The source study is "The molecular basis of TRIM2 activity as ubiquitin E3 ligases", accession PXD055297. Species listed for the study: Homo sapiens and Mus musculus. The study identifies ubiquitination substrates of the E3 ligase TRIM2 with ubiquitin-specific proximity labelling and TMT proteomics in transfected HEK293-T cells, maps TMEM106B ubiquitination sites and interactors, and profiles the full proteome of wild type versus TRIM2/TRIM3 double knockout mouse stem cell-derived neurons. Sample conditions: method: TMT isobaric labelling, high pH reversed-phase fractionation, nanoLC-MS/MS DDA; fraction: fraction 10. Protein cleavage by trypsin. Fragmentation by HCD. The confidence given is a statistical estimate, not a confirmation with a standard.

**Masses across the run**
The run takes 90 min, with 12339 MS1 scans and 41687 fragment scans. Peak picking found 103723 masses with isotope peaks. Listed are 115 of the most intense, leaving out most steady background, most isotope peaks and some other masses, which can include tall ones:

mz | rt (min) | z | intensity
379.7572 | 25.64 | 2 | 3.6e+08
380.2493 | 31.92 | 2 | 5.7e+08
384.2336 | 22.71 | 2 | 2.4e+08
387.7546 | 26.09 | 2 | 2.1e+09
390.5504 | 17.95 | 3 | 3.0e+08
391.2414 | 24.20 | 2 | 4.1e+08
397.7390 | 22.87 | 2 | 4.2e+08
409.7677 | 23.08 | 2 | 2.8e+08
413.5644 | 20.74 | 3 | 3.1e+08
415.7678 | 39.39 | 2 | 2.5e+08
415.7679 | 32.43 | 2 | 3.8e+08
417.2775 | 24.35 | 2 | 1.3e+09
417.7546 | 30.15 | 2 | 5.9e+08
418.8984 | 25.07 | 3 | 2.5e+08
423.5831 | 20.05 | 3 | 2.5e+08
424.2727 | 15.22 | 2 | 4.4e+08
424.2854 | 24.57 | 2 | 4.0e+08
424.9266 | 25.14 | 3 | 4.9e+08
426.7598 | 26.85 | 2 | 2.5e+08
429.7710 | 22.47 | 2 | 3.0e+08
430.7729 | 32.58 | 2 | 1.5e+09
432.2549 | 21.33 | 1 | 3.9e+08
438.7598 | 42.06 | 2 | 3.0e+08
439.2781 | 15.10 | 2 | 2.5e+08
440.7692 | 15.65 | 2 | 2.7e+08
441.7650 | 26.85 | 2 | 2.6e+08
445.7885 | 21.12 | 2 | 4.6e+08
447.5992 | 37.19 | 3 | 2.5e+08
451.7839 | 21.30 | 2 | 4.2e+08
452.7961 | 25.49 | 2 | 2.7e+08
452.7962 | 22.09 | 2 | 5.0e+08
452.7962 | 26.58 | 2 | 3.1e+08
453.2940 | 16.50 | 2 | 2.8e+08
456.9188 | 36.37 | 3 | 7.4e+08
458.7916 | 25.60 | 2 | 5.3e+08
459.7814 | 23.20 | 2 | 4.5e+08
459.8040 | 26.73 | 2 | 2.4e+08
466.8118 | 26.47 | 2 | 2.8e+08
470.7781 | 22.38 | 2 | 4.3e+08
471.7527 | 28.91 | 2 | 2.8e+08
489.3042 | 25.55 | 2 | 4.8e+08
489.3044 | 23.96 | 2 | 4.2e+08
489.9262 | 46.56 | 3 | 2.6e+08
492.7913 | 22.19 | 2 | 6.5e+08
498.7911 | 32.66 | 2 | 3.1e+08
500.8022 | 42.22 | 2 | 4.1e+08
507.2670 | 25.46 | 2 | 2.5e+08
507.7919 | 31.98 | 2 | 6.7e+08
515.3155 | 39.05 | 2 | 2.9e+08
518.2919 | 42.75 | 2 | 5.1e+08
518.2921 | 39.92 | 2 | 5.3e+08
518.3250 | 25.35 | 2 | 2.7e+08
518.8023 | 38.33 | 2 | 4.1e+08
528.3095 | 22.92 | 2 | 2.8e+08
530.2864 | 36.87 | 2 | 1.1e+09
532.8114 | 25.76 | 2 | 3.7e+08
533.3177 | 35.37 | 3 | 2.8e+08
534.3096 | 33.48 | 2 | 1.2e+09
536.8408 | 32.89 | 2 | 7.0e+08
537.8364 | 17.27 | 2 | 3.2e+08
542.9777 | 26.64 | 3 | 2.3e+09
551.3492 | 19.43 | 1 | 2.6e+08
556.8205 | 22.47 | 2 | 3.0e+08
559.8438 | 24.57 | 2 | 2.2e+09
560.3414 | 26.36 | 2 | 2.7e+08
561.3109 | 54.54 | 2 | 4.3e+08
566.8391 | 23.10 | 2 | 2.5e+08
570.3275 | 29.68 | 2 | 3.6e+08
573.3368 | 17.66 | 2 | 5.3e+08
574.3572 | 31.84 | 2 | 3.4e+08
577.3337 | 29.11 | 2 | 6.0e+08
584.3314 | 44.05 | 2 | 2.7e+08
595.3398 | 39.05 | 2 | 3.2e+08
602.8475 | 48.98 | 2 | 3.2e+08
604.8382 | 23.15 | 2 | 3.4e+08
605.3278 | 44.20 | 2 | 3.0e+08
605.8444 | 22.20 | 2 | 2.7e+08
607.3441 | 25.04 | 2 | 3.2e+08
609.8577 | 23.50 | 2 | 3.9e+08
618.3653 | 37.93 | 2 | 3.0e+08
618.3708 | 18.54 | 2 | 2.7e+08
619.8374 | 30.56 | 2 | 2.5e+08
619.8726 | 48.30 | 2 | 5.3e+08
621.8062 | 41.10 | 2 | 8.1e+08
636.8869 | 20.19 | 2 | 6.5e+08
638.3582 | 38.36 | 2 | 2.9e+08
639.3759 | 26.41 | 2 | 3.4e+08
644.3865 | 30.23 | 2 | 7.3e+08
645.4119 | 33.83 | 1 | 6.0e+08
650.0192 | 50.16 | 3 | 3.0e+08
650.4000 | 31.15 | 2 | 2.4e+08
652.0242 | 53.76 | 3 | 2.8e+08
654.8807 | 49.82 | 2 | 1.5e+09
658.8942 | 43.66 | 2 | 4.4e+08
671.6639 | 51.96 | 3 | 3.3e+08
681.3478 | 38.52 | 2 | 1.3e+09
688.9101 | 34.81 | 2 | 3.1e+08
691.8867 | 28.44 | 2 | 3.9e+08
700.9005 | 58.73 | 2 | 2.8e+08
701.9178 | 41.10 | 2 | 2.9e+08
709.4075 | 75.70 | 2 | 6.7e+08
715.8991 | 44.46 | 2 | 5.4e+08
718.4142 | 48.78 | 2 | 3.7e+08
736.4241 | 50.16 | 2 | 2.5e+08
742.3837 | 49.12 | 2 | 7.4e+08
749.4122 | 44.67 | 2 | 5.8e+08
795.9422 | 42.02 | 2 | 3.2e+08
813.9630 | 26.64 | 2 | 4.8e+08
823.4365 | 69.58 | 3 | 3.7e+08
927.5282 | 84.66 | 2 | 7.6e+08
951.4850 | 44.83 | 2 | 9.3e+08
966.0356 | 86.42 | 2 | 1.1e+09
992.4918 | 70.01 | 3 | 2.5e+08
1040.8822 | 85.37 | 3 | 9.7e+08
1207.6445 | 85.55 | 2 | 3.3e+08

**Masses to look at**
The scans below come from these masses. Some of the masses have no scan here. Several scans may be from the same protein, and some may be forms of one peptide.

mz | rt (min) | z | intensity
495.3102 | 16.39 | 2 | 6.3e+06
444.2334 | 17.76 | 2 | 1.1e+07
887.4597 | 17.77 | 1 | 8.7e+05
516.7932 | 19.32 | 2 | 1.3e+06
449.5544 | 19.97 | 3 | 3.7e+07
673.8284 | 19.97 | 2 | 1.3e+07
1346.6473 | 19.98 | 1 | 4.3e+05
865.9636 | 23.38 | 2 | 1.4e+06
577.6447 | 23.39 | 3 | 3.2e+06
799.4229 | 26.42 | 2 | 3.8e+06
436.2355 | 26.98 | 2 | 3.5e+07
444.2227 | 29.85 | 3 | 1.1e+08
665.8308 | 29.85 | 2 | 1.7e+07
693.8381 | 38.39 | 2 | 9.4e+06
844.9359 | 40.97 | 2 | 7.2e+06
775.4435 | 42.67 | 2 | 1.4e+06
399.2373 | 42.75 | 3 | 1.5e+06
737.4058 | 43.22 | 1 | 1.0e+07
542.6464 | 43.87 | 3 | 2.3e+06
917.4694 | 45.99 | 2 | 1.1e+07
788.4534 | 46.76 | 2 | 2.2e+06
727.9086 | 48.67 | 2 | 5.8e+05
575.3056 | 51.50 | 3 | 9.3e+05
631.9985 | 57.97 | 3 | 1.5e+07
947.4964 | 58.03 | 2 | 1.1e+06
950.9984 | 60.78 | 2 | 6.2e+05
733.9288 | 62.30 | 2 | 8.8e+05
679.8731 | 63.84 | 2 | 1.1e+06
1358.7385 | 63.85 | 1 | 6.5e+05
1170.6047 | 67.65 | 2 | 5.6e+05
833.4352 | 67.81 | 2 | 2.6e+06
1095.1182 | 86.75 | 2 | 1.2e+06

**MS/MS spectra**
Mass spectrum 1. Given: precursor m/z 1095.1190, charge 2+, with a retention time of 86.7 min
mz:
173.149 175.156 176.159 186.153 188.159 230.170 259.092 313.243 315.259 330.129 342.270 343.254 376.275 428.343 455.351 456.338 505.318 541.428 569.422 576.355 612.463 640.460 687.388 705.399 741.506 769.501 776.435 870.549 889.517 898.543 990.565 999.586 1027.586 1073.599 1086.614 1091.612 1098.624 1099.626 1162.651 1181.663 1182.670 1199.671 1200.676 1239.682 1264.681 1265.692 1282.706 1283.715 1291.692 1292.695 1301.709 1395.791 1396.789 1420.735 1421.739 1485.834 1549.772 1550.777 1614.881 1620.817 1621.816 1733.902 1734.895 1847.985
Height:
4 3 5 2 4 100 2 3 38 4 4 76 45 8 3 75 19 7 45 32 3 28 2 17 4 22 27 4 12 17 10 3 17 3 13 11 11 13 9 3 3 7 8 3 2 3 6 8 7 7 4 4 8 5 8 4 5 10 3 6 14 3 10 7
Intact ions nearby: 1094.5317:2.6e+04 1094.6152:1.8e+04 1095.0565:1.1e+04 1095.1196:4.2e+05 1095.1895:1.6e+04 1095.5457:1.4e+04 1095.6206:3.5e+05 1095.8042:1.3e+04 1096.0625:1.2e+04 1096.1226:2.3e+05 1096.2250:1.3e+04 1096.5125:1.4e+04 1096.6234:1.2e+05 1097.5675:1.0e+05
Fragment matches:
  376.275 y1
  505.318 y2
  576.355 y3
  705.399 y4
  776.435 y5
  889.517 y6
  990.565 y7
  1091.612 y8
  1162.651 y9
  1291.692 y10
  1420.735 y11
  1549.772 y12
  1620.817 y13
  1733.902 y14
  343.254 b1
  456.338 b2
  569.422 b3
  640.460 b4
  769.501 b5
  898.543 b6
  1027.586 b7
  1098.624 b8
  1199.671 b9
  687.388 y4-H2O
  1073.599 y8-H2O
  1181.663 b9-H2O
  1282.706 b10-H2O
  1395.791 b11-H2O
  315.259 a1
  428.343 a2
  541.428 a3
  612.463 a4
  741.506 a5
  870.549 a6
  999.586 a7
  1086.614 parent-NH3^2+
  259.092 internal-EE
  330.129 internal-AEE
  230.170 cleaved tag
  1099.626 b8 isotope
  1182.670 b9-H2O isotope
  1200.676 b9 isotope
  1283.715 b10-H2O isotope
  1292.695 y10 isotope
  1421.739 y11 isotope
Match: [TMT6plex]-ILLAEEEATTIAEAEK[TMT6plex] (high)
Source protein: Suppressor of tumorigenicity 7 protein (St7, Q99M96)

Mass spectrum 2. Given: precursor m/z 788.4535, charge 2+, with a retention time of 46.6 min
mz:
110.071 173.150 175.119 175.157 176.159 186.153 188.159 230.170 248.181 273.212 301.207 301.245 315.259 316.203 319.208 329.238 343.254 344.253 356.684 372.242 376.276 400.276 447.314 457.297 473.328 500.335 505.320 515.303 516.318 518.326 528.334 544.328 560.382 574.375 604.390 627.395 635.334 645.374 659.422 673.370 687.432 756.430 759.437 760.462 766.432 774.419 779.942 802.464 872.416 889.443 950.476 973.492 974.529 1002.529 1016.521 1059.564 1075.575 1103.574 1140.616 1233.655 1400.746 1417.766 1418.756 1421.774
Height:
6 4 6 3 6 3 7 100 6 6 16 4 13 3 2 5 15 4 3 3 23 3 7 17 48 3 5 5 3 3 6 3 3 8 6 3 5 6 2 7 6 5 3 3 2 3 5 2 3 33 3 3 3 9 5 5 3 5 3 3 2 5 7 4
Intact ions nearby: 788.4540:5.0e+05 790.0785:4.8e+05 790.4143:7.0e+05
Fragment matches:
  376.276 y1
  473.328 y2
  574.375 y3
  1233.655 y9
  343.254 b1
  457.297 b2
  544.328 b3
  673.370 b4
  774.419 b5
  889.443 b6
  1002.529 b7
  1103.574 b8
  872.416 b6-NH3
  315.259 a1
  645.374 a4
  974.529 a7
  1075.575 a8
  779.942 parent-NH3^2+
  230.170 cleaved tag
Match: [TMT6plex]-LNSETDITPK[TMT6plex] (high)
Source protein: Myoferlin (Myof, Q69ZN7)

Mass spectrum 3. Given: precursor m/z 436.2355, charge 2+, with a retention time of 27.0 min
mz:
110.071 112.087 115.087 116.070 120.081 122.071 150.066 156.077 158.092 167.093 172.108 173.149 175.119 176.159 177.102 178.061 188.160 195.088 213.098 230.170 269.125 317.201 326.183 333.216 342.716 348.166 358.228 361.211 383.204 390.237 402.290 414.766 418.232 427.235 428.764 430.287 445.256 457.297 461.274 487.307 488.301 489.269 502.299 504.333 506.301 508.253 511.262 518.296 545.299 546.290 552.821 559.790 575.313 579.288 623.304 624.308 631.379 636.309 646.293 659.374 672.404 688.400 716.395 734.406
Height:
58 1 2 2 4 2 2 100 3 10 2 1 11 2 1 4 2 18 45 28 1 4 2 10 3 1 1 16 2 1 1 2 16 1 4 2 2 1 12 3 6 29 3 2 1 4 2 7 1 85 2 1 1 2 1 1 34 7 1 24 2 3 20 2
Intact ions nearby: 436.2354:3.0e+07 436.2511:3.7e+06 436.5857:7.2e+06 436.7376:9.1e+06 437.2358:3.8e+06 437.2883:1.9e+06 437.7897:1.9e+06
Fragment matches:
  156.077 y1
  213.098 y2
  326.183 y3
  383.204 y4
  511.262 y6
  361.211 b1
  418.232 b2
  489.269 b3
  546.290 b4
  659.374 b5
  716.395 b6
  195.088 y2-H2O
  333.216 a1
  390.237 a2
  461.274 a3
  518.296 a4
  631.379 a5
  688.400 a6
  427.235 parent-H2O^2+
  110.071 imm(H)
  230.170 cleaved tag
Match: [TMT6plex]-MGAGLGH (high)
Source protein: Heterogeneous nuclear ribonucleoprotein M (Hnrnpm, Q9D0E1)

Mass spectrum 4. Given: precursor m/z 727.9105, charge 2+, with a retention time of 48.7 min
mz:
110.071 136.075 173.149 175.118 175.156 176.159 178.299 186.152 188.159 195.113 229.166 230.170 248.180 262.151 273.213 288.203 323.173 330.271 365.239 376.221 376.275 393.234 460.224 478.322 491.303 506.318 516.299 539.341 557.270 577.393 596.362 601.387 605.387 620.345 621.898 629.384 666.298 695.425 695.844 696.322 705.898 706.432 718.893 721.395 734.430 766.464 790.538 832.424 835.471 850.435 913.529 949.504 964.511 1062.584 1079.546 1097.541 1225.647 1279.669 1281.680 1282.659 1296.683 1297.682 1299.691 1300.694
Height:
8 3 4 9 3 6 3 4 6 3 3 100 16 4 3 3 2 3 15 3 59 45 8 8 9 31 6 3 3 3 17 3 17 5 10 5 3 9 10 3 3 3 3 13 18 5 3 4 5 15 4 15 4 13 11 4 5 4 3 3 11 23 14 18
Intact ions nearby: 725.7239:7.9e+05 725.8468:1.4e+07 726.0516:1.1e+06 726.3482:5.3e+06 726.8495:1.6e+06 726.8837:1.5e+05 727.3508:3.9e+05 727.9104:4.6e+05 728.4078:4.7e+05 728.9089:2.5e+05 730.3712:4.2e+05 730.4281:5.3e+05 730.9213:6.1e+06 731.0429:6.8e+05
Fragment matches:
  376.275 y1
  491.303 y2
  620.345 y3
  721.395 y4
  850.435 y5
  949.504 y6
  1062.584 y7
  393.234 b1
  506.318 b2
  605.387 b3
  734.430 b4
  835.471 b5
  964.511 b6
  1079.546 b7
  832.424 y5-H2O
  365.239 a1
  478.322 a2
  577.393 a3
  706.432 a4
  136.075 imm(Y)
  230.170 cleaved tag
Match: [TMT6plex]-YLVETEDK[TMT6plex] (high)
Source protein: Protein TASOR 2 (Tasor2, Q5DTT3)

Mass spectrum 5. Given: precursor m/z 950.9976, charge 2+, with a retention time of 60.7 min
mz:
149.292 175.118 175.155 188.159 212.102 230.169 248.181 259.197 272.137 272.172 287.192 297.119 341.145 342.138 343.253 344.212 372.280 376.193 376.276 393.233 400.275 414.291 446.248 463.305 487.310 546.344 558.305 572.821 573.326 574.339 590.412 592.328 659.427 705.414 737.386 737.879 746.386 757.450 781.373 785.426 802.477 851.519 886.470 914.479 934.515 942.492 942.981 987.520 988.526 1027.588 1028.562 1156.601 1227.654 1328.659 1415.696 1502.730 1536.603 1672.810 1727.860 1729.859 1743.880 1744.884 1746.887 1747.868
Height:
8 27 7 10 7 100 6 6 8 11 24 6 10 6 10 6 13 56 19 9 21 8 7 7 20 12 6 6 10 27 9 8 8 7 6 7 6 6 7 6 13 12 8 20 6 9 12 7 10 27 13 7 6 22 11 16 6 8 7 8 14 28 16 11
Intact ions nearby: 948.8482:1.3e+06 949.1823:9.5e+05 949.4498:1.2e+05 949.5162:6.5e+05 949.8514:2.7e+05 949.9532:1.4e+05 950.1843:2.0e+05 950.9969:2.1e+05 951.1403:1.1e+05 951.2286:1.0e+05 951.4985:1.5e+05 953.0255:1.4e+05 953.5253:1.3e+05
Fragment matches:
  175.118 y1
  376.193 y3
  746.386 y7
  987.520 y9
  287.192 b1
  400.275 b2
  487.310 b3
  574.339 b4
  785.426 b6
  914.479 b7
  272.137 y2-NH3
  259.197 a1
  372.280 a2
  546.344 a4
  942.492 parent-NH3^2+
  341.145 internal-PNE
  230.169 cleaved tag
Match: [TMT6plex]-GLSSPNELQAAIDSNR (high)
Source protein: AT-rich interactive domain-containing protein 3A (Arid3a, Q62431)

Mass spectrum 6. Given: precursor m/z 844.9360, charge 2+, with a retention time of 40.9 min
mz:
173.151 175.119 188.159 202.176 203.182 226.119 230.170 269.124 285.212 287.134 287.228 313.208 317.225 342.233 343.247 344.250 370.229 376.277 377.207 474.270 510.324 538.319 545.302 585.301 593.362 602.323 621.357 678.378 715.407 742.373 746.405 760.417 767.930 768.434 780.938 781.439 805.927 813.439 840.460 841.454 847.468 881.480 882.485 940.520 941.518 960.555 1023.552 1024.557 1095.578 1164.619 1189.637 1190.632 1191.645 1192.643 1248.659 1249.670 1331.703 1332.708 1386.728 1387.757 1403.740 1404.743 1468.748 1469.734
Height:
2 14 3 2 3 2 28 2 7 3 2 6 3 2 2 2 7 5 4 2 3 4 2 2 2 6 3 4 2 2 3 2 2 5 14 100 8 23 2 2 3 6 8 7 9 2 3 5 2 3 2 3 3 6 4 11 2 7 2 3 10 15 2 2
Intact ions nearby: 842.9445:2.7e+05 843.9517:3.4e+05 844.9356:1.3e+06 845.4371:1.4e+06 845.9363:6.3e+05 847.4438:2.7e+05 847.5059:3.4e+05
Fragment matches:
  175.119 y1
  474.270 y4
  545.302 y5
  715.407 y7
  940.520 y10
  377.207 b1
  602.323 b4
  287.134 y2-NH3
  585.301 y6-NH3
  768.434 y8-H2O
  1023.552 y11-CH4SO
  1191.645 y13-CH4SO
  370.229 b2-CH4SO
  538.319 b4-CH4SO
  742.373 b6-CH4SO
  230.170 cleaved tag
Match: [TMT6plex]-M[Oxidation]GPAM[Oxidation]GPALGAGIER (fairly high)
Source protein: Heterogeneous nuclear ribonucleoprotein M (Hnrnpm, Q9D0E1)

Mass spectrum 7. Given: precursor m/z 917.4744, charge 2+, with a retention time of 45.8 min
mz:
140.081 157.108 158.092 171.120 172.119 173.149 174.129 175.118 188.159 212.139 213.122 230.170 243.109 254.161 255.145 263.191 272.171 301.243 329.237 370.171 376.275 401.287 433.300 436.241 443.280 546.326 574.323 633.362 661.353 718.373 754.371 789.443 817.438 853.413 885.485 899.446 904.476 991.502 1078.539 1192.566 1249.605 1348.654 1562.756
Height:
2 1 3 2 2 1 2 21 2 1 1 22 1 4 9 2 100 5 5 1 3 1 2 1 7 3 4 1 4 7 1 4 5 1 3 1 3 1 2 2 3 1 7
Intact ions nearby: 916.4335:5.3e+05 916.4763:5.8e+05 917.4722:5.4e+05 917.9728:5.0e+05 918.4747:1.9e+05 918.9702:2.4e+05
Fragment matches:
  175.118 y1
  272.171 y2
  329.237 b1
  443.280 b2
  574.323 b3
  661.353 b4
  718.373 b5
  817.438 b6
  904.476 b7
  991.502 b8
  1078.539 b9
  1192.566 b10
  1249.605 b11
  1348.654 b12
  1562.756 b14
  157.108 y1-H2O
  158.092 y1-NH3
  254.161 y2-H2O
  255.145 y2-NH3
  370.171 y3-NH3
  301.243 a1
  546.326 a3
  789.443 a6
  230.170 cleaved tag
Match: [TMT6plex]-VNMSGVSSSNGVVDPR (fairly high)
Source protein: Ubiquitin-conjugating enzyme E2 variant 1 (Ube2v1, Q9CZY3)

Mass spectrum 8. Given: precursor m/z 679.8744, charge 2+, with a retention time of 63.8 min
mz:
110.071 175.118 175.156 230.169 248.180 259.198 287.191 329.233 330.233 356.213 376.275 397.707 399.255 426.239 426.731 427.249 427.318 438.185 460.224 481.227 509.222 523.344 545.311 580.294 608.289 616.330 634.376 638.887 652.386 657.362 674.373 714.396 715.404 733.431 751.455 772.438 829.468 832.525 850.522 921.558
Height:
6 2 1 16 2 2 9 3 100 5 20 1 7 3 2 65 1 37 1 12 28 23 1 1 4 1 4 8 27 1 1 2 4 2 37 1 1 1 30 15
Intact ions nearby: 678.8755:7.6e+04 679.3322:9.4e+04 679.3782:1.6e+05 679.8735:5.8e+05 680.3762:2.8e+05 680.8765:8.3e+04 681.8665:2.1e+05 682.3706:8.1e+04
Fragment matches:
  376.275 y1
  523.344 y2
  652.386 y3
  751.455 y4
  850.522 y5
  921.558 y6
  287.191 b1
  438.185 b2
  509.222 b3
  608.289 b4
  634.376 y3-H2O
  259.198 a1
  481.227 a3
  580.294 a4
  230.169 cleaved tag
Match: [TMT6plex]-GC[Trioxidation]AVVEFK[TMT6plex] (fairly high)
Source protein: Heterogeneous nuclear ribonucleoprotein M (Hnrnpm, Q9D0E1)

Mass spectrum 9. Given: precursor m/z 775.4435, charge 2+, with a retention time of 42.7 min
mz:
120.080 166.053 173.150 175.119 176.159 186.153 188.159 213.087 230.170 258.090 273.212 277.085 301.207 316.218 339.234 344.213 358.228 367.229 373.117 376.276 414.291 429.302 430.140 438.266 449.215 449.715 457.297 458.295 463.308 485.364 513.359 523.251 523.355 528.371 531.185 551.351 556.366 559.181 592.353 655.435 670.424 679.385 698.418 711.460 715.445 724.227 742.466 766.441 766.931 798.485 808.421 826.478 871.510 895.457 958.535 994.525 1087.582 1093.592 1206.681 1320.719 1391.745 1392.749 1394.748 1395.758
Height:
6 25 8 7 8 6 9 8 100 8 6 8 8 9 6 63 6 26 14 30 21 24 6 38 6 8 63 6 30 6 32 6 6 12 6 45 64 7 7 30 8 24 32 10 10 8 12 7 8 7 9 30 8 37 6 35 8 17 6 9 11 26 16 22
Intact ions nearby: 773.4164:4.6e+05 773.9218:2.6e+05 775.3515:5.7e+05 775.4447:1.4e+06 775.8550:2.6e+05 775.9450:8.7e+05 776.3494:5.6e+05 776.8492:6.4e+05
Fragment matches:
  376.276 y1
  463.308 y2
  592.353 y3
  679.385 y4
  808.421 y5
  895.457 y6
  994.525 y7
  1093.592 y8
  1206.681 y9
  344.213 b1
  457.297 b2
  556.366 b3
  655.435 b4
  742.466 b5
  871.510 b6
  958.535 b7
  1087.582 b8
  316.218 a1
  429.302 a2
  528.371 a3
  766.441 parent-H2O^2+
  766.931 parent-NH3^2+
  230.170 cleaved tag
Match: [TMT6plex]-NLVVSESESK[TMT6plex] (high)
Source protein: FRAS1-related extracellular matrix protein 2 (Frem2, Q6NVD0)

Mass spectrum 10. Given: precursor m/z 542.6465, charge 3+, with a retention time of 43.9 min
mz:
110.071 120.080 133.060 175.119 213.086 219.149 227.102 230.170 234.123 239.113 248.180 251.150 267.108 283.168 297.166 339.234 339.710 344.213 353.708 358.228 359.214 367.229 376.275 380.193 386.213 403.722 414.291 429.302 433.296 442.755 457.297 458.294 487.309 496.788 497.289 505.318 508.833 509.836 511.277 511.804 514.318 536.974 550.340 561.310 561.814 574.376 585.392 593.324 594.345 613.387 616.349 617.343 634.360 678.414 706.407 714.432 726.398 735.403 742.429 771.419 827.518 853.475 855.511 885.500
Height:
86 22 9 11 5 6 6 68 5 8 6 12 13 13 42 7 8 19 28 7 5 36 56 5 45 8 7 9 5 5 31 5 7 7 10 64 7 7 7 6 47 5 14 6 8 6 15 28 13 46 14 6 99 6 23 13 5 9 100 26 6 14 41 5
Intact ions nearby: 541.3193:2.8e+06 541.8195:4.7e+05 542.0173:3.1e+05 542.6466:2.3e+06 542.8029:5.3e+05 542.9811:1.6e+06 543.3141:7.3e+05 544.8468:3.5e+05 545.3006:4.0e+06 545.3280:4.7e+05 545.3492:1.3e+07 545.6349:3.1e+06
Fragment matches:
  376.275 y1
  505.318 y2
  634.360 y3
  771.419 y4
  386.213 y4^2+
  442.755 y5^2+
  344.213 b1
  457.297 b2
  514.318 b3
  613.387 b4
  742.429 b5
  855.511 b6
  496.788 b7^2+
  561.310 b8^2+
  487.309 y2-H2O
  616.349 y3-H2O
  497.289 b3-NH3
  429.302 a2
  585.392 a4
  714.432 a5
  827.518 a6
  536.974 parent-NH3^3+
  239.113 internal-HE-CO
  251.150 internal-LH
  267.108 internal-HE
  380.193 internal-ELH
  110.071 imm(H)
  230.170 cleaved tag
  561.814 b8^2+ isotope
Match: [TMT6plex]-NIGVELHEEK[TMT6plex] (high)
Source protein: Protein TASOR 2 (Tasor2, Q5DTT3)

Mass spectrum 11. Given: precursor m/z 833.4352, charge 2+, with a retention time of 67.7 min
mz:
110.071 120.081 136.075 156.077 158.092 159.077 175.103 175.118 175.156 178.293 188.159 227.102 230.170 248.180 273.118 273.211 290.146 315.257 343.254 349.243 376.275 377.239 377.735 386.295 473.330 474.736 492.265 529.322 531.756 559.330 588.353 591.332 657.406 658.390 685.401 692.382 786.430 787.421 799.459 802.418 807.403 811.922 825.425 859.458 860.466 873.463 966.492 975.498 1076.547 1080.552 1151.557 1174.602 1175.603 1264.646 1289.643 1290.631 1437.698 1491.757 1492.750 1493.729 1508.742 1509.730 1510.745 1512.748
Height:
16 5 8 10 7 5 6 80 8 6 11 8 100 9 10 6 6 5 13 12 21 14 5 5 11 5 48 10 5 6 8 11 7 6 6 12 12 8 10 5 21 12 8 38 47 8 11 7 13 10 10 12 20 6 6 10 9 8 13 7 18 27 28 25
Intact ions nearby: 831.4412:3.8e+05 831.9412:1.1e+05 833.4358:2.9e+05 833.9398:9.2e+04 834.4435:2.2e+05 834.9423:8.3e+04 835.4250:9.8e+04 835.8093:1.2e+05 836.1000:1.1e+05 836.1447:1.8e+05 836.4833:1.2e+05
Fragment matches:
  175.118 y1
  290.146 y2
  859.458 y8
  1174.602 y11
  1289.643 y12
  377.239 b1
  492.265 b2
  591.332 b3
  692.382 b4
  807.403 b5
  1491.757 b12
  158.092 y1-NH3
  273.118 y2-NH3
  349.243 a1
  120.081 imm(F)
  230.170 cleaved tag
  1492.750 b12 isotope
Match: [TMT6plex]-FDVTDGTNALIDR (high)
Source protein: FRAS1-related extracellular matrix protein 2 (Frem2, Q6NVD0)

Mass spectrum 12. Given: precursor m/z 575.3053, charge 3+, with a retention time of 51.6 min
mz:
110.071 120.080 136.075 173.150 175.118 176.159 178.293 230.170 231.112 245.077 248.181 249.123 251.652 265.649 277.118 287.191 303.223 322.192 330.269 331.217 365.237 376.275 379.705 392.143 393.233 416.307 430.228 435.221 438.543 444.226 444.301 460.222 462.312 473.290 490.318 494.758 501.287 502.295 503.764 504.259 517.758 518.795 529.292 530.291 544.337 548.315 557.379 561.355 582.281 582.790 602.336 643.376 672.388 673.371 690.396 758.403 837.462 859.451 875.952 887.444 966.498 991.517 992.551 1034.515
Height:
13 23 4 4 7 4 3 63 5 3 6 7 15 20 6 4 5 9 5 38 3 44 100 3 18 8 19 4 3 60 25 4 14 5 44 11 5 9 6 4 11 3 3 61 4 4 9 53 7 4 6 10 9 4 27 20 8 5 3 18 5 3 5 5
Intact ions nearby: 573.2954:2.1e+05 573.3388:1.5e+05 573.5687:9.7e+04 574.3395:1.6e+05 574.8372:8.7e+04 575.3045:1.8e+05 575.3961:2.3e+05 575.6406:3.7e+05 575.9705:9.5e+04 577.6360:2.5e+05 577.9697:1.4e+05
Fragment matches:
  376.275 y1
  490.318 y2
  561.355 y3
  690.396 y4
  837.462 y5
  393.233 b1
  530.291 b2
  265.649 b2^2+
  643.376 b3
  322.192 b3^2+
  758.403 b4
  379.705 b4^2+
  887.444 b5
  444.226 b5^2+
  1034.515 b6
  517.758 b6^2+
  582.281 b7^2+
  473.290 y2-NH3
  672.388 y4-H2O
  673.371 y4-NH3
  435.221 b5-H2O^2+
  365.237 a1
  502.295 a2
  859.451 a5
  245.077 internal-DE
  249.123 internal-EF-CO
  277.118 internal-EF
  392.143 internal-DEF
  110.071 imm(H)
  120.080 imm(F)
  136.075 imm(Y)
  230.170 cleaved tag
Match: [TMT6plex]-YHLDEFEANK[TMT6plex] (high)
Source protein: Myoferlin (Myof, Q69ZN7)

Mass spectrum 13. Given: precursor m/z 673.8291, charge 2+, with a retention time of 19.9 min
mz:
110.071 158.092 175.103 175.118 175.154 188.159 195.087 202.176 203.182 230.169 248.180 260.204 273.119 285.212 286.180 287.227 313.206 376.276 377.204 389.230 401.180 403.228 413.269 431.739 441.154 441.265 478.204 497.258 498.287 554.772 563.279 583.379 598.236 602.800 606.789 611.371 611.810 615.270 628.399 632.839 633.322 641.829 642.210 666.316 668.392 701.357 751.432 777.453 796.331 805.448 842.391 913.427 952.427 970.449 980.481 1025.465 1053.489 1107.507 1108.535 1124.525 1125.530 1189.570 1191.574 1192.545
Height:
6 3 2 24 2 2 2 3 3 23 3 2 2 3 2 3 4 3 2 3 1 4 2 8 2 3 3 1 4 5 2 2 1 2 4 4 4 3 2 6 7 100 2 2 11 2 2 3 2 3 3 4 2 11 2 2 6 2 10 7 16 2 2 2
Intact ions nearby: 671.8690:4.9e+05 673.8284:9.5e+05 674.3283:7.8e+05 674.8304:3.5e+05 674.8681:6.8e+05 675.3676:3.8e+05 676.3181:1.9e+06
Fragment matches:
  175.118 y1
  478.204 y4
  615.270 y5
  842.391 y8
  913.427 y9
  970.449 y10
  377.204 b1
  158.092 y1-NH3
  273.119 y2-NH3
  598.236 y5-NH3
  441.265 b3-CH4SO
  498.287 b4-CH4SO
  611.371 b5-CH4SO
  668.392 b6-CH4SO
  805.448 b7-CH4SO
  1108.535 b10-CH4SO
  641.829 parent-CH4SO^2+
  110.071 imm(H)
  230.169 cleaved tag
Match: [TMT6plex]-M[Oxidation]GAGLGHGMDR (high)
Source protein: Heterogeneous nuclear ribonucleoprotein M (Hnrnpm, Q9D0E1)

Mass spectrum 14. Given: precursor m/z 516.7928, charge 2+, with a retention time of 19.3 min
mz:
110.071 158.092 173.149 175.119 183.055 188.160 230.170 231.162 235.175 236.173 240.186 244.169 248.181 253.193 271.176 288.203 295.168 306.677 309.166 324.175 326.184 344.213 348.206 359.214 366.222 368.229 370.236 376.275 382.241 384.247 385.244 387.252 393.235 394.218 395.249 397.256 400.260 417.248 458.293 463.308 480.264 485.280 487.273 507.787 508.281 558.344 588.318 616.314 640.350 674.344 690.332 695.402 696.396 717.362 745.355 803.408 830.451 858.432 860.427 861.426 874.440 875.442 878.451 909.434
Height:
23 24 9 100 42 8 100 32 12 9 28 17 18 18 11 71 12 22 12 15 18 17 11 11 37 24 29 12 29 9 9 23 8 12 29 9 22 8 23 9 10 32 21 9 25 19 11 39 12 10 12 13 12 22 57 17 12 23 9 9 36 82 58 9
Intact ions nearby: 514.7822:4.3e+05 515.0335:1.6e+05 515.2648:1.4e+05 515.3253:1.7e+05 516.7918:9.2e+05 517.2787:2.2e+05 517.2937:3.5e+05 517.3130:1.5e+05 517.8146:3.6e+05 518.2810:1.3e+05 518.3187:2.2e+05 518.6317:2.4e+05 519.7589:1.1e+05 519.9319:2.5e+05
Fragment matches: -
Match: no reliable match

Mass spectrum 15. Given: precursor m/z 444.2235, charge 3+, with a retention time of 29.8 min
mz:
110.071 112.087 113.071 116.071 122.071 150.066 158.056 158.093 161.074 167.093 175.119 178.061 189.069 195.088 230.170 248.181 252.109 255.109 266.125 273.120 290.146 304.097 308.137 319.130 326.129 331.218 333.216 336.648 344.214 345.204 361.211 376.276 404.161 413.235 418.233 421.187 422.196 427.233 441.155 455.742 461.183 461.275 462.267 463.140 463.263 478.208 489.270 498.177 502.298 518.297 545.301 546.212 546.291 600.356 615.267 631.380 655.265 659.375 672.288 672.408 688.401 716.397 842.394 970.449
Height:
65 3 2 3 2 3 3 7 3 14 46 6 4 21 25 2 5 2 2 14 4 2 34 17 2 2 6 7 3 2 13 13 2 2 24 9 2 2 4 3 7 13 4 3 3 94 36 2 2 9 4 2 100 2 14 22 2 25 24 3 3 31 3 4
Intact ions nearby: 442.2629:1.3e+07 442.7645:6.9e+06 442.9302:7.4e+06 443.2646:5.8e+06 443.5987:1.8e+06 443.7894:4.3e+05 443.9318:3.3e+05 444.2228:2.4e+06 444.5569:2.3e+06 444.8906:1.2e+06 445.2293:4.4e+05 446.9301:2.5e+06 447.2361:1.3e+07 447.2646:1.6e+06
Relative to scan 13, this peptide measures about 15.99 Da lighter. Shared peaks include that scan's y1, y4, y5, y8 and y10. Moved by the same mass: that scan's b1 to 361.211.
Fragment matches:
  175.119 y1
  290.146 y2
  421.187 y3
  478.208 y4
  615.267 y5
  308.137 y5^2+
  672.288 y6
  336.648 y6^2+
  842.394 y8
  970.449 y10
  361.211 b1
  418.233 b2
  489.270 b3
  546.291 b4
  659.375 b5
  716.397 b6
  427.233 b7^2+
  455.742 b8^2+
  158.093 y1-NH3
  273.120 y2-NH3
  404.161 y3-NH3
  461.183 y4-NH3
  655.265 y6-NH3
  333.216 a1
  461.275 a3
  518.297 a4
  631.380 a5
  688.401 a6
  161.074 internal-GM-CO
  167.093 internal-GH-CO
  189.069 internal-GM
  195.088 internal-GH
  252.109 internal-GHG
  304.097 internal-GMD
  326.129 internal-HGM
  441.155 internal-HGMD
  110.071 imm(H)
  112.087 imm(R-NH3)
  230.170 cleaved tag
Match: [TMT6plex]-MGAGLGHGMDR (high)
Source protein: Heterogeneous nuclear ribonucleoprotein M (Hnrnpm, Q9D0E1)

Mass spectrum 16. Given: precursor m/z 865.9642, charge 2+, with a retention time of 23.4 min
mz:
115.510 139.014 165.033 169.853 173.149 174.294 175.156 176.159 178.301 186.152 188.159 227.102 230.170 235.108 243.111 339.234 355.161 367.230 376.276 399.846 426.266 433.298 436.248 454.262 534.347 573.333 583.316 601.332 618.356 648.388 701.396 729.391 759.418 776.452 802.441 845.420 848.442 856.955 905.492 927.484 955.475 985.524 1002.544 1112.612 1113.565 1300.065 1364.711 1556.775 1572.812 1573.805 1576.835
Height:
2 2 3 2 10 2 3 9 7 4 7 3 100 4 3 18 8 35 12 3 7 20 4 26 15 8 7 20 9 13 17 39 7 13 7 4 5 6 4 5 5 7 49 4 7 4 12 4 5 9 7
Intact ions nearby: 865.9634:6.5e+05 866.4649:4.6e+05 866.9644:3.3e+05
Fragment matches:
  376.276 y1
  433.298 y2
  534.347 y3
  648.388 y4
  776.452 y5
  905.492 y6
  1002.544 y7
  1364.711 y10
  367.230 b1
  454.262 b2
  601.332 b3
  729.391 b4
  759.418 y5-NH3
  985.524 y7-NH3
  436.248 b2-H2O
  583.316 b3-H2O
  339.234 a1
  426.266 a2
  573.333 a3
  701.396 a4
  856.955 parent-H2O^2+
  227.102 internal-PE
  235.108 internal-SF
  243.111 internal-QN
  355.161 internal-QPE
  230.170 cleaved tag
Match: [TMT6plex]-HSFQPEQNTGK[TMT6plex] (high)
Source protein: WD repeat-containing protein 18 (Wdr18, Q4VBE8)

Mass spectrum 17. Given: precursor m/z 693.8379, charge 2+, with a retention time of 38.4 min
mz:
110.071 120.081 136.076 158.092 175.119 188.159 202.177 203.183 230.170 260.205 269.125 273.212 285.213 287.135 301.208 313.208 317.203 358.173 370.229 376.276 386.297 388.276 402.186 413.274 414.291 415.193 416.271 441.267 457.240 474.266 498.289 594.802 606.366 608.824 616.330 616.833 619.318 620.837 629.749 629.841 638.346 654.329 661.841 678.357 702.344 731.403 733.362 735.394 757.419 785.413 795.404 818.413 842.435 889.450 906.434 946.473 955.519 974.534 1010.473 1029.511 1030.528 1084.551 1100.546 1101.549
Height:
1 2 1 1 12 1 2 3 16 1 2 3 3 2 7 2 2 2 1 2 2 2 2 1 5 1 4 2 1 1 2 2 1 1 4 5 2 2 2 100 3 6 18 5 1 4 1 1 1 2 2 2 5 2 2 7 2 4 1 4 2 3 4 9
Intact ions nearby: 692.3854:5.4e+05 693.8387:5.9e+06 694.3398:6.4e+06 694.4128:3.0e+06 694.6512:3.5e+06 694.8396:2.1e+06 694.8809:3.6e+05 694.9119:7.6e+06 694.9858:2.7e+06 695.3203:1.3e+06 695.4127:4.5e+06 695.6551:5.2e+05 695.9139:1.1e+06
Fragment matches:
  175.119 y1
  474.266 y4
  678.357 y6
  1010.473 y10
  158.092 y1-NH3
  287.135 y2-NH3
  457.240 y4-NH3
  818.413 y8-CH4SO
  889.450 y9-CH4SO
  946.473 y10-CH4SO
  370.229 b2-CH4SO
  441.267 b3-CH4SO
  498.289 b4-CH4SO
  702.344 b6-CH4SO
  906.434 b8-CH4SO
  661.841 parent-CH4SO^2+
  120.081 imm(F)
  230.170 cleaved tag
Match: [TMT6plex]-M[Oxidation]GAGM[Oxidation]GFGLER (fairly high)
Source protein: Heterogeneous nuclear ribonucleoprotein M (Hnrnpm, Q9D0E1)

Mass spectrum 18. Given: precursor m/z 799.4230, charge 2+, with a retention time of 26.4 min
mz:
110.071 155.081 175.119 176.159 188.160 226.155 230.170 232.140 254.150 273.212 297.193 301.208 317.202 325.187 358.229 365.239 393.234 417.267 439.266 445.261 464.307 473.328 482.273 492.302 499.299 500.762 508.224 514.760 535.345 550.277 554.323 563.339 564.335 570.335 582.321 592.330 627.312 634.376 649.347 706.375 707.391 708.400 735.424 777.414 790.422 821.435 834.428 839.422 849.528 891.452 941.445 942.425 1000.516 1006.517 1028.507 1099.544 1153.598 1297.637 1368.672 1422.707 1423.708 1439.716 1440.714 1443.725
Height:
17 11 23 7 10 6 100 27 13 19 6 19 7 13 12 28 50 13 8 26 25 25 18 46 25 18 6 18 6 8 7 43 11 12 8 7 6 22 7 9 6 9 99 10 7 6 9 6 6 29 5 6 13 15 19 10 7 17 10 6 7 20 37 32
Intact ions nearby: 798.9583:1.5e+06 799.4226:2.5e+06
Fragment matches:
  175.119 y1
  499.299 y5
  570.335 y6
  707.391 y7
  821.435 y9
  1006.517 y12
  1153.598 y13
  1297.637 y15
  301.208 b1
  358.229 b2
  445.261 b3
  592.330 b4
  649.347 b5
  706.375 b6
  777.414 b7
  834.428 b8
  891.452 b9
  1028.507 b10
  514.760 b10^2+
  1099.544 b11
  550.277 b11^2+
  627.312 b13^2+
  1423.708 b15
  482.273 y5-NH3
  273.212 a1
  417.267 a3
  564.335 a4
  1000.516 a10
  790.422 parent-H2O^2+
  254.150 internal-PGV
  325.187 internal-APGV
  110.071 imm(H)
  230.170 cleaved tag
Match: [TMT6plex]-AGSFGGAGGHAPGVAR (high)
Source protein: Heterogeneous nuclear ribonucleoprotein M (Hnrnpm, Q9D0E1)

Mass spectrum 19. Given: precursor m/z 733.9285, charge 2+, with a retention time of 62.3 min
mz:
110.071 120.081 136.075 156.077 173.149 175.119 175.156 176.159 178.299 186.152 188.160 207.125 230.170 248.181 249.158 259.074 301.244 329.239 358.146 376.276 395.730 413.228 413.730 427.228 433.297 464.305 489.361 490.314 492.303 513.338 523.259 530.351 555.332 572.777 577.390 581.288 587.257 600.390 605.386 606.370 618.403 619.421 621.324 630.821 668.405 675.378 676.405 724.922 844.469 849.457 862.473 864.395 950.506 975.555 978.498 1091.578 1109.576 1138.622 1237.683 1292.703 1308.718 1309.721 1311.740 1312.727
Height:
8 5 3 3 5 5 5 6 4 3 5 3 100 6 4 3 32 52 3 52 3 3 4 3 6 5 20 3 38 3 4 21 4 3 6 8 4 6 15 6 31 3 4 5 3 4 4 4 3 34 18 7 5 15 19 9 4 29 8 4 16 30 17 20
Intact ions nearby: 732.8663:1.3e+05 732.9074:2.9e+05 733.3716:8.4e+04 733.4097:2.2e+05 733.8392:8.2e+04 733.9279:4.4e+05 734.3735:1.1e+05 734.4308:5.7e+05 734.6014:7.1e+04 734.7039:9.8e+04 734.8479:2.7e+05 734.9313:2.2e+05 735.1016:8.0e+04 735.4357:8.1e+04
Fragment matches:
  376.276 y1
  489.361 y2
  618.403 y3
  862.473 y5
  975.555 y6
  1138.622 y7
  329.239 b1
  492.303 b2
  605.386 b3
  849.457 b5
  978.498 b6
  1091.578 b7
  600.390 y3-H2O
  844.469 y5-H2O
  301.244 a1
  464.305 a2
  577.390 a3
  950.506 a6
  724.922 parent-H2O^2+
  136.075 imm(Y)
  230.170 cleaved tag
Match: [TMT6plex]-VYIEDEIK[TMT6plex] (high)
Source protein: E3 ubiquitin-protein ligase RNF139 (Rnf139, Q7TMV1)

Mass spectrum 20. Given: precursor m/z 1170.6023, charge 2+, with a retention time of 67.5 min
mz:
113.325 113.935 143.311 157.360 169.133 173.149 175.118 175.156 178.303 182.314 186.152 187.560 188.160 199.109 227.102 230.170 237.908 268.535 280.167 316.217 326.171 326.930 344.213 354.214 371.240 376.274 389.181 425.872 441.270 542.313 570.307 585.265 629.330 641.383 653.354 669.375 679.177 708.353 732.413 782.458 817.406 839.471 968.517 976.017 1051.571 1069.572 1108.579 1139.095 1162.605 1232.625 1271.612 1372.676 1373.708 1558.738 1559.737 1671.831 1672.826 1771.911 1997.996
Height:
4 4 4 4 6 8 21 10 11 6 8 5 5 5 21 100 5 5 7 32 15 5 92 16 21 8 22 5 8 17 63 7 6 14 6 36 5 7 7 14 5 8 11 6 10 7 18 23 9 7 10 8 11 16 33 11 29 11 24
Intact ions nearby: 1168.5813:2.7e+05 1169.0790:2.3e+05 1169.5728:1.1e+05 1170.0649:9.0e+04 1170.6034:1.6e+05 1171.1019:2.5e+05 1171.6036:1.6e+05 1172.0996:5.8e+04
Fragment matches:
  175.118 y1
  371.240 y3
  1108.579 y9
  1372.676 y11
  1558.738 y13
  1671.831 y14
  344.213 b1
  441.270 b2
  570.307 b3
  669.375 b4
  782.458 b5
  839.471 b6
  968.517 b7
  1069.572 b8
  1232.625 b9
  354.214 y3-NH3
  1051.571 b8-H2O
  316.217 a1
  542.313 a3
  641.383 a4
  199.109 internal-PE-CO
  227.102 internal-PE
  326.171 internal-PEV
  389.181 internal-PYQ
  230.170 cleaved tag
Match: [TMT6plex]-NPEVIGETYPYQYSVPVR (high)
Source protein: FRAS1-related extracellular matrix protein 2 (Frem2, Q6NVD0)

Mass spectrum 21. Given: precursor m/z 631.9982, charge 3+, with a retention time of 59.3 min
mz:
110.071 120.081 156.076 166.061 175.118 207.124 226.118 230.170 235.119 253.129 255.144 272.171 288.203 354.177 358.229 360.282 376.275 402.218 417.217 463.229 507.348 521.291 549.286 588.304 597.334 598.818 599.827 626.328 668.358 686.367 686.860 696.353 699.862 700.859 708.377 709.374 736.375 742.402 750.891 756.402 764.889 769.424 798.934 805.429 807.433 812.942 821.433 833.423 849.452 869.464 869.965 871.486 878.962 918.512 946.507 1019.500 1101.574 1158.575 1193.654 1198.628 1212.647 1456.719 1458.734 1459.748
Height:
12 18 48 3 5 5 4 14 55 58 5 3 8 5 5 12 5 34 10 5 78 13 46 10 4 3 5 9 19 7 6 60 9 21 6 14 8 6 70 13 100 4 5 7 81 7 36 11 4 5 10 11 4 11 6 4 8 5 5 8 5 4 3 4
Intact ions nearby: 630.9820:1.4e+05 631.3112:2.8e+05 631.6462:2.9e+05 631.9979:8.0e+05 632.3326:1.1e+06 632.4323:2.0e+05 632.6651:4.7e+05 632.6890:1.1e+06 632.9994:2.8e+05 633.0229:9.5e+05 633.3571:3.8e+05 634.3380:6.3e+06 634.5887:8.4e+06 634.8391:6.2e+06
Fragment matches:
  156.076 y1
  253.129 y2
  1101.574 y9
  1198.628 y10
  402.218 b2
  549.286 b3
  696.353 b4
  1019.500 b7
  588.304 b8^2+
  700.859 b10^2+
  764.889 b11^2+
  821.433 b12^2+
  869.965 b13^2+
  235.119 y2-H2O
  1158.575 b8-NH3
  521.291 a3
  668.358 a4
  626.328 parent-NH3^3+
  226.118 internal-PQ
  354.177 internal-PQQ
  736.375 internal-PERPQQ
  110.071 imm(H)
  120.081 imm(F)
  230.170 cleaved tag
Match: [TMT6plex]-GDFFPPERPQQLPH (high)
Source protein: Heterogeneous nuclear ribonucleoprotein M (Hnrnpm, Q9D0E1)

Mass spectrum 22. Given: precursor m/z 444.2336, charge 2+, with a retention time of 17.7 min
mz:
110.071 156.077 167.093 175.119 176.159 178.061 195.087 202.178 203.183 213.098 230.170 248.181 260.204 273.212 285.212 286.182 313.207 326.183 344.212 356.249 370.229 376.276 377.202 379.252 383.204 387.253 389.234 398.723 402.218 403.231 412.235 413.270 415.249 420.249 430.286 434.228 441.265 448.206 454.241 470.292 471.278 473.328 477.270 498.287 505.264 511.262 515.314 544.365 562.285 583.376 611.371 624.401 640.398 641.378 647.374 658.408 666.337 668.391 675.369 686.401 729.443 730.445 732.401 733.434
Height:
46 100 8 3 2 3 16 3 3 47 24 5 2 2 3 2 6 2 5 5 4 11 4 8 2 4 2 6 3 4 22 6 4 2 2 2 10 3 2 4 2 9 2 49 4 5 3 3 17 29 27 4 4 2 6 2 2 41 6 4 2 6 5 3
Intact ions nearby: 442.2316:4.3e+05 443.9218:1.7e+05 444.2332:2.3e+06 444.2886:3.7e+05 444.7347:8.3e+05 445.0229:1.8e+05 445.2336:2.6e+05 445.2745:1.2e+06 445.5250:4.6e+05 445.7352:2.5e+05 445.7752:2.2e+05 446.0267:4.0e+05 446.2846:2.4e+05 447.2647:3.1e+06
Against scan 3, the neutral mass is about 16.00 Da heavier. The peaks in common include scan 3's y1, y2, y3, y4 and y6. Shifted by that mass: scan 3's b1 to 377.202, b2 to 434.228, b3 to 505.264, b4 to 562.285, b5 to 675.369.
Fragment matches:
  156.077 y1
  213.098 y2
  326.183 y3
  383.204 y4
  454.241 y5
  511.262 y6
  377.202 b1
  434.228 b2
  505.264 b3
  562.285 b4
  675.369 b5
  195.087 y2-H2O
  370.229 b2-CH4SO
  441.265 b3-CH4SO
  498.287 b4-CH4SO
  611.371 b5-CH4SO
  668.391 b6-CH4SO
  477.270 a3
  647.374 a5
  412.235 parent-CH4SO^2+
  110.071 imm(H)
  230.170 cleaved tag
Match: [TMT6plex]-M[Oxidation]GAGLGH (high)
Source protein: Heterogeneous nuclear ribonucleoprotein M (Hnrnpm, Q9D0E1)

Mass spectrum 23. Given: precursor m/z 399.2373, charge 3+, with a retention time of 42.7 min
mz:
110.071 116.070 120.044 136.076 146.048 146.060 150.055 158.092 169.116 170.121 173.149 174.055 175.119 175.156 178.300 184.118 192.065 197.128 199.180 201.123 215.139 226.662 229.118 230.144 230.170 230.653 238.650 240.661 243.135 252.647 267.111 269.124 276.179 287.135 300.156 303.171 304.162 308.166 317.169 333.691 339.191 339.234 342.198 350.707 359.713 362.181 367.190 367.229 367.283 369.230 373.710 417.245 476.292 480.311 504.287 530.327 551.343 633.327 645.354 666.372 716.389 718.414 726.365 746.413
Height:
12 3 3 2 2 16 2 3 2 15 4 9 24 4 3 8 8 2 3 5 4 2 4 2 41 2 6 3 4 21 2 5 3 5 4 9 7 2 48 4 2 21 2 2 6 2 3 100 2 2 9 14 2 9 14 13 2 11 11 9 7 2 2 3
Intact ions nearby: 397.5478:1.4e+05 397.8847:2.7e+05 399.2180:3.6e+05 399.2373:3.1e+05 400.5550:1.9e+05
Fragment matches:
  175.119 y1
  304.162 y2
  417.245 y3
  530.327 y4
  645.354 y5
  716.389 y6
  367.229 b1
  184.118 b1^2+
  480.311 b2
  240.661 b2^2+
  551.343 b3
  276.179 b3^2+
  666.372 b4
  333.691 b4^2+
  158.092 y1-NH3
  287.135 y2-NH3
  339.234 a1
  201.123 internal-DI-CO
  215.139 internal-IE-CO
  229.118 internal-DI
  243.135 internal-IE
  300.156 internal-IAD
  342.198 internal-DII
  110.071 imm(H)
  230.170 cleaved tag
Match: [TMT6plex]-HIADIIER (high)
Source protein: Intraflagellar transport protein 70B (Ift70b, Q9CY00) (or a close relative)

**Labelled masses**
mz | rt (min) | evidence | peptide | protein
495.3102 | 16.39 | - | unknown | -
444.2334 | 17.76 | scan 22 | [TMT6plex]-M[Oxidation]GAGLGH | Hnrnpm
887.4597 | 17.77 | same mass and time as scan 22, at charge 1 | [TMT6plex]-M[Oxidation]GAGLGH | Hnrnpm
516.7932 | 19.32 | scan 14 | unknown | -
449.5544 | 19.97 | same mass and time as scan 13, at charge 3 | [TMT6plex]-M[Oxidation]GAGLGHGMDR | Hnrnpm
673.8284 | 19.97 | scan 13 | [TMT6plex]-M[Oxidation]GAGLGHGMDR | Hnrnpm
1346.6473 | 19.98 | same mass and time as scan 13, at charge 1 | [TMT6plex]-M[Oxidation]GAGLGHGMDR | Hnrnpm
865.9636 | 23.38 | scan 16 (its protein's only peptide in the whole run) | [TMT6plex]-HSFQPEQNTGK[TMT6plex] | Wdr18 (rests on one peptide)
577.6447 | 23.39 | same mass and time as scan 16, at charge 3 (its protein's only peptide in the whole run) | [TMT6plex]-HSFQPEQNTGK[TMT6plex] | Wdr18 (rests on one peptide)
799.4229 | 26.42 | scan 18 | [TMT6plex]-AGSFGGAGGHAPGVAR | Hnrnpm
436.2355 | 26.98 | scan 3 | [TMT6plex]-MGAGLGH | Hnrnpm
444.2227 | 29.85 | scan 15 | [TMT6plex]-MGAGLGHGMDR | Hnrnpm
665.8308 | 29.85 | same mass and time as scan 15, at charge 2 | [TMT6plex]-MGAGLGHGMDR | Hnrnpm
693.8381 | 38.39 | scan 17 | [TMT6plex]-M[Oxidation]GAGM[Oxidation]GFGLER | Hnrnpm
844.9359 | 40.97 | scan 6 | [TMT6plex]-M[Oxidation]GPAM[Oxidation]GPALGAGIER | Hnrnpm
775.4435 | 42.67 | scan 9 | [TMT6plex]-NLVVSESESK[TMT6plex] | Frem2
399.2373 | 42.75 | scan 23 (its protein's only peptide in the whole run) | [TMT6plex]-HIADIIER | Ift70b (or a close relative) (rests on one peptide)
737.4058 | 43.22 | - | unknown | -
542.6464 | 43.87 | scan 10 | [TMT6plex]-NIGVELHEEK[TMT6plex] | Tasor2
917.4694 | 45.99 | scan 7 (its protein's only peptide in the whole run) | [TMT6plex]-VNMSGVSSSNGVVDPR | Ube2v1 (rests on one peptide)
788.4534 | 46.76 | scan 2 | [TMT6plex]-LNSETDITPK[TMT6plex] | Myof
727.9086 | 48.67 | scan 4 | [TMT6plex]-YLVETEDK[TMT6plex] | Tasor2
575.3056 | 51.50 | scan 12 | [TMT6plex]-YHLDEFEANK[TMT6plex] | Myof
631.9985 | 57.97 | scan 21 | [TMT6plex]-GDFFPPERPQQLPH | Hnrnpm
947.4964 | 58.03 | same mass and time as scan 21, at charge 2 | [TMT6plex]-GDFFPPERPQQLPH | Hnrnpm
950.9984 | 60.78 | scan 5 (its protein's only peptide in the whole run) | [TMT6plex]-GLSSPNELQAAIDSNR | Arid3a (rests on one peptide)
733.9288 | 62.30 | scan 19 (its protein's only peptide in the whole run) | [TMT6plex]-VYIEDEIK[TMT6plex] | Rnf139 (rests on one peptide)
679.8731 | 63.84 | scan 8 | [TMT6plex]-GC[Trioxidation]AVVEFK[TMT6plex] | Hnrnpm
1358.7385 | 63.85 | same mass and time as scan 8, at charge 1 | [TMT6plex]-GC[Trioxidation]AVVEFK[TMT6plex] | Hnrnpm
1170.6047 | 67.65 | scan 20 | [TMT6plex]-NPEVIGETYPYQYSVPVR | Frem2
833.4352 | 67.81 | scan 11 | [TMT6plex]-FDVTDGTNALIDR | Frem2
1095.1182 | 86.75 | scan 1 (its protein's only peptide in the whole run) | [TMT6plex]-ILLAEEEATTIAEAEK[TMT6plex] | St7 (rests on one peptide)

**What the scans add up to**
- Scans 2 and 12: 2 peptides of Myoferlin (Myof, Q69ZN7). These scans cover residues 1225-1234 and 1692-1701 of its 2048 residues.
- Scans 3, 6, 8, 13, 15, 17, 18, 21 and 22: 7 peptides of Heterogeneous nuclear ribonucleoprotein M (Hnrnpm, Q9D0E1). These scans cover residues 112-119, 285-298, 418-428, 485-495, 591-605 and 634-649 of its 729 residues.
- Scans 4 and 10: 2 peptides of Protein TASOR 2 (Tasor2, Q5DTT3). These scans cover residues 1662-1671 and 2140-2147 of its 2382 residues.
- Scans 9, 11 and 20: 3 peptides of FRAS1-related extracellular matrix protein 2 (Frem2, Q6NVD0). These scans cover residues 1385-1397, 1529-1538 and 2591-2608 of its 3160 residues.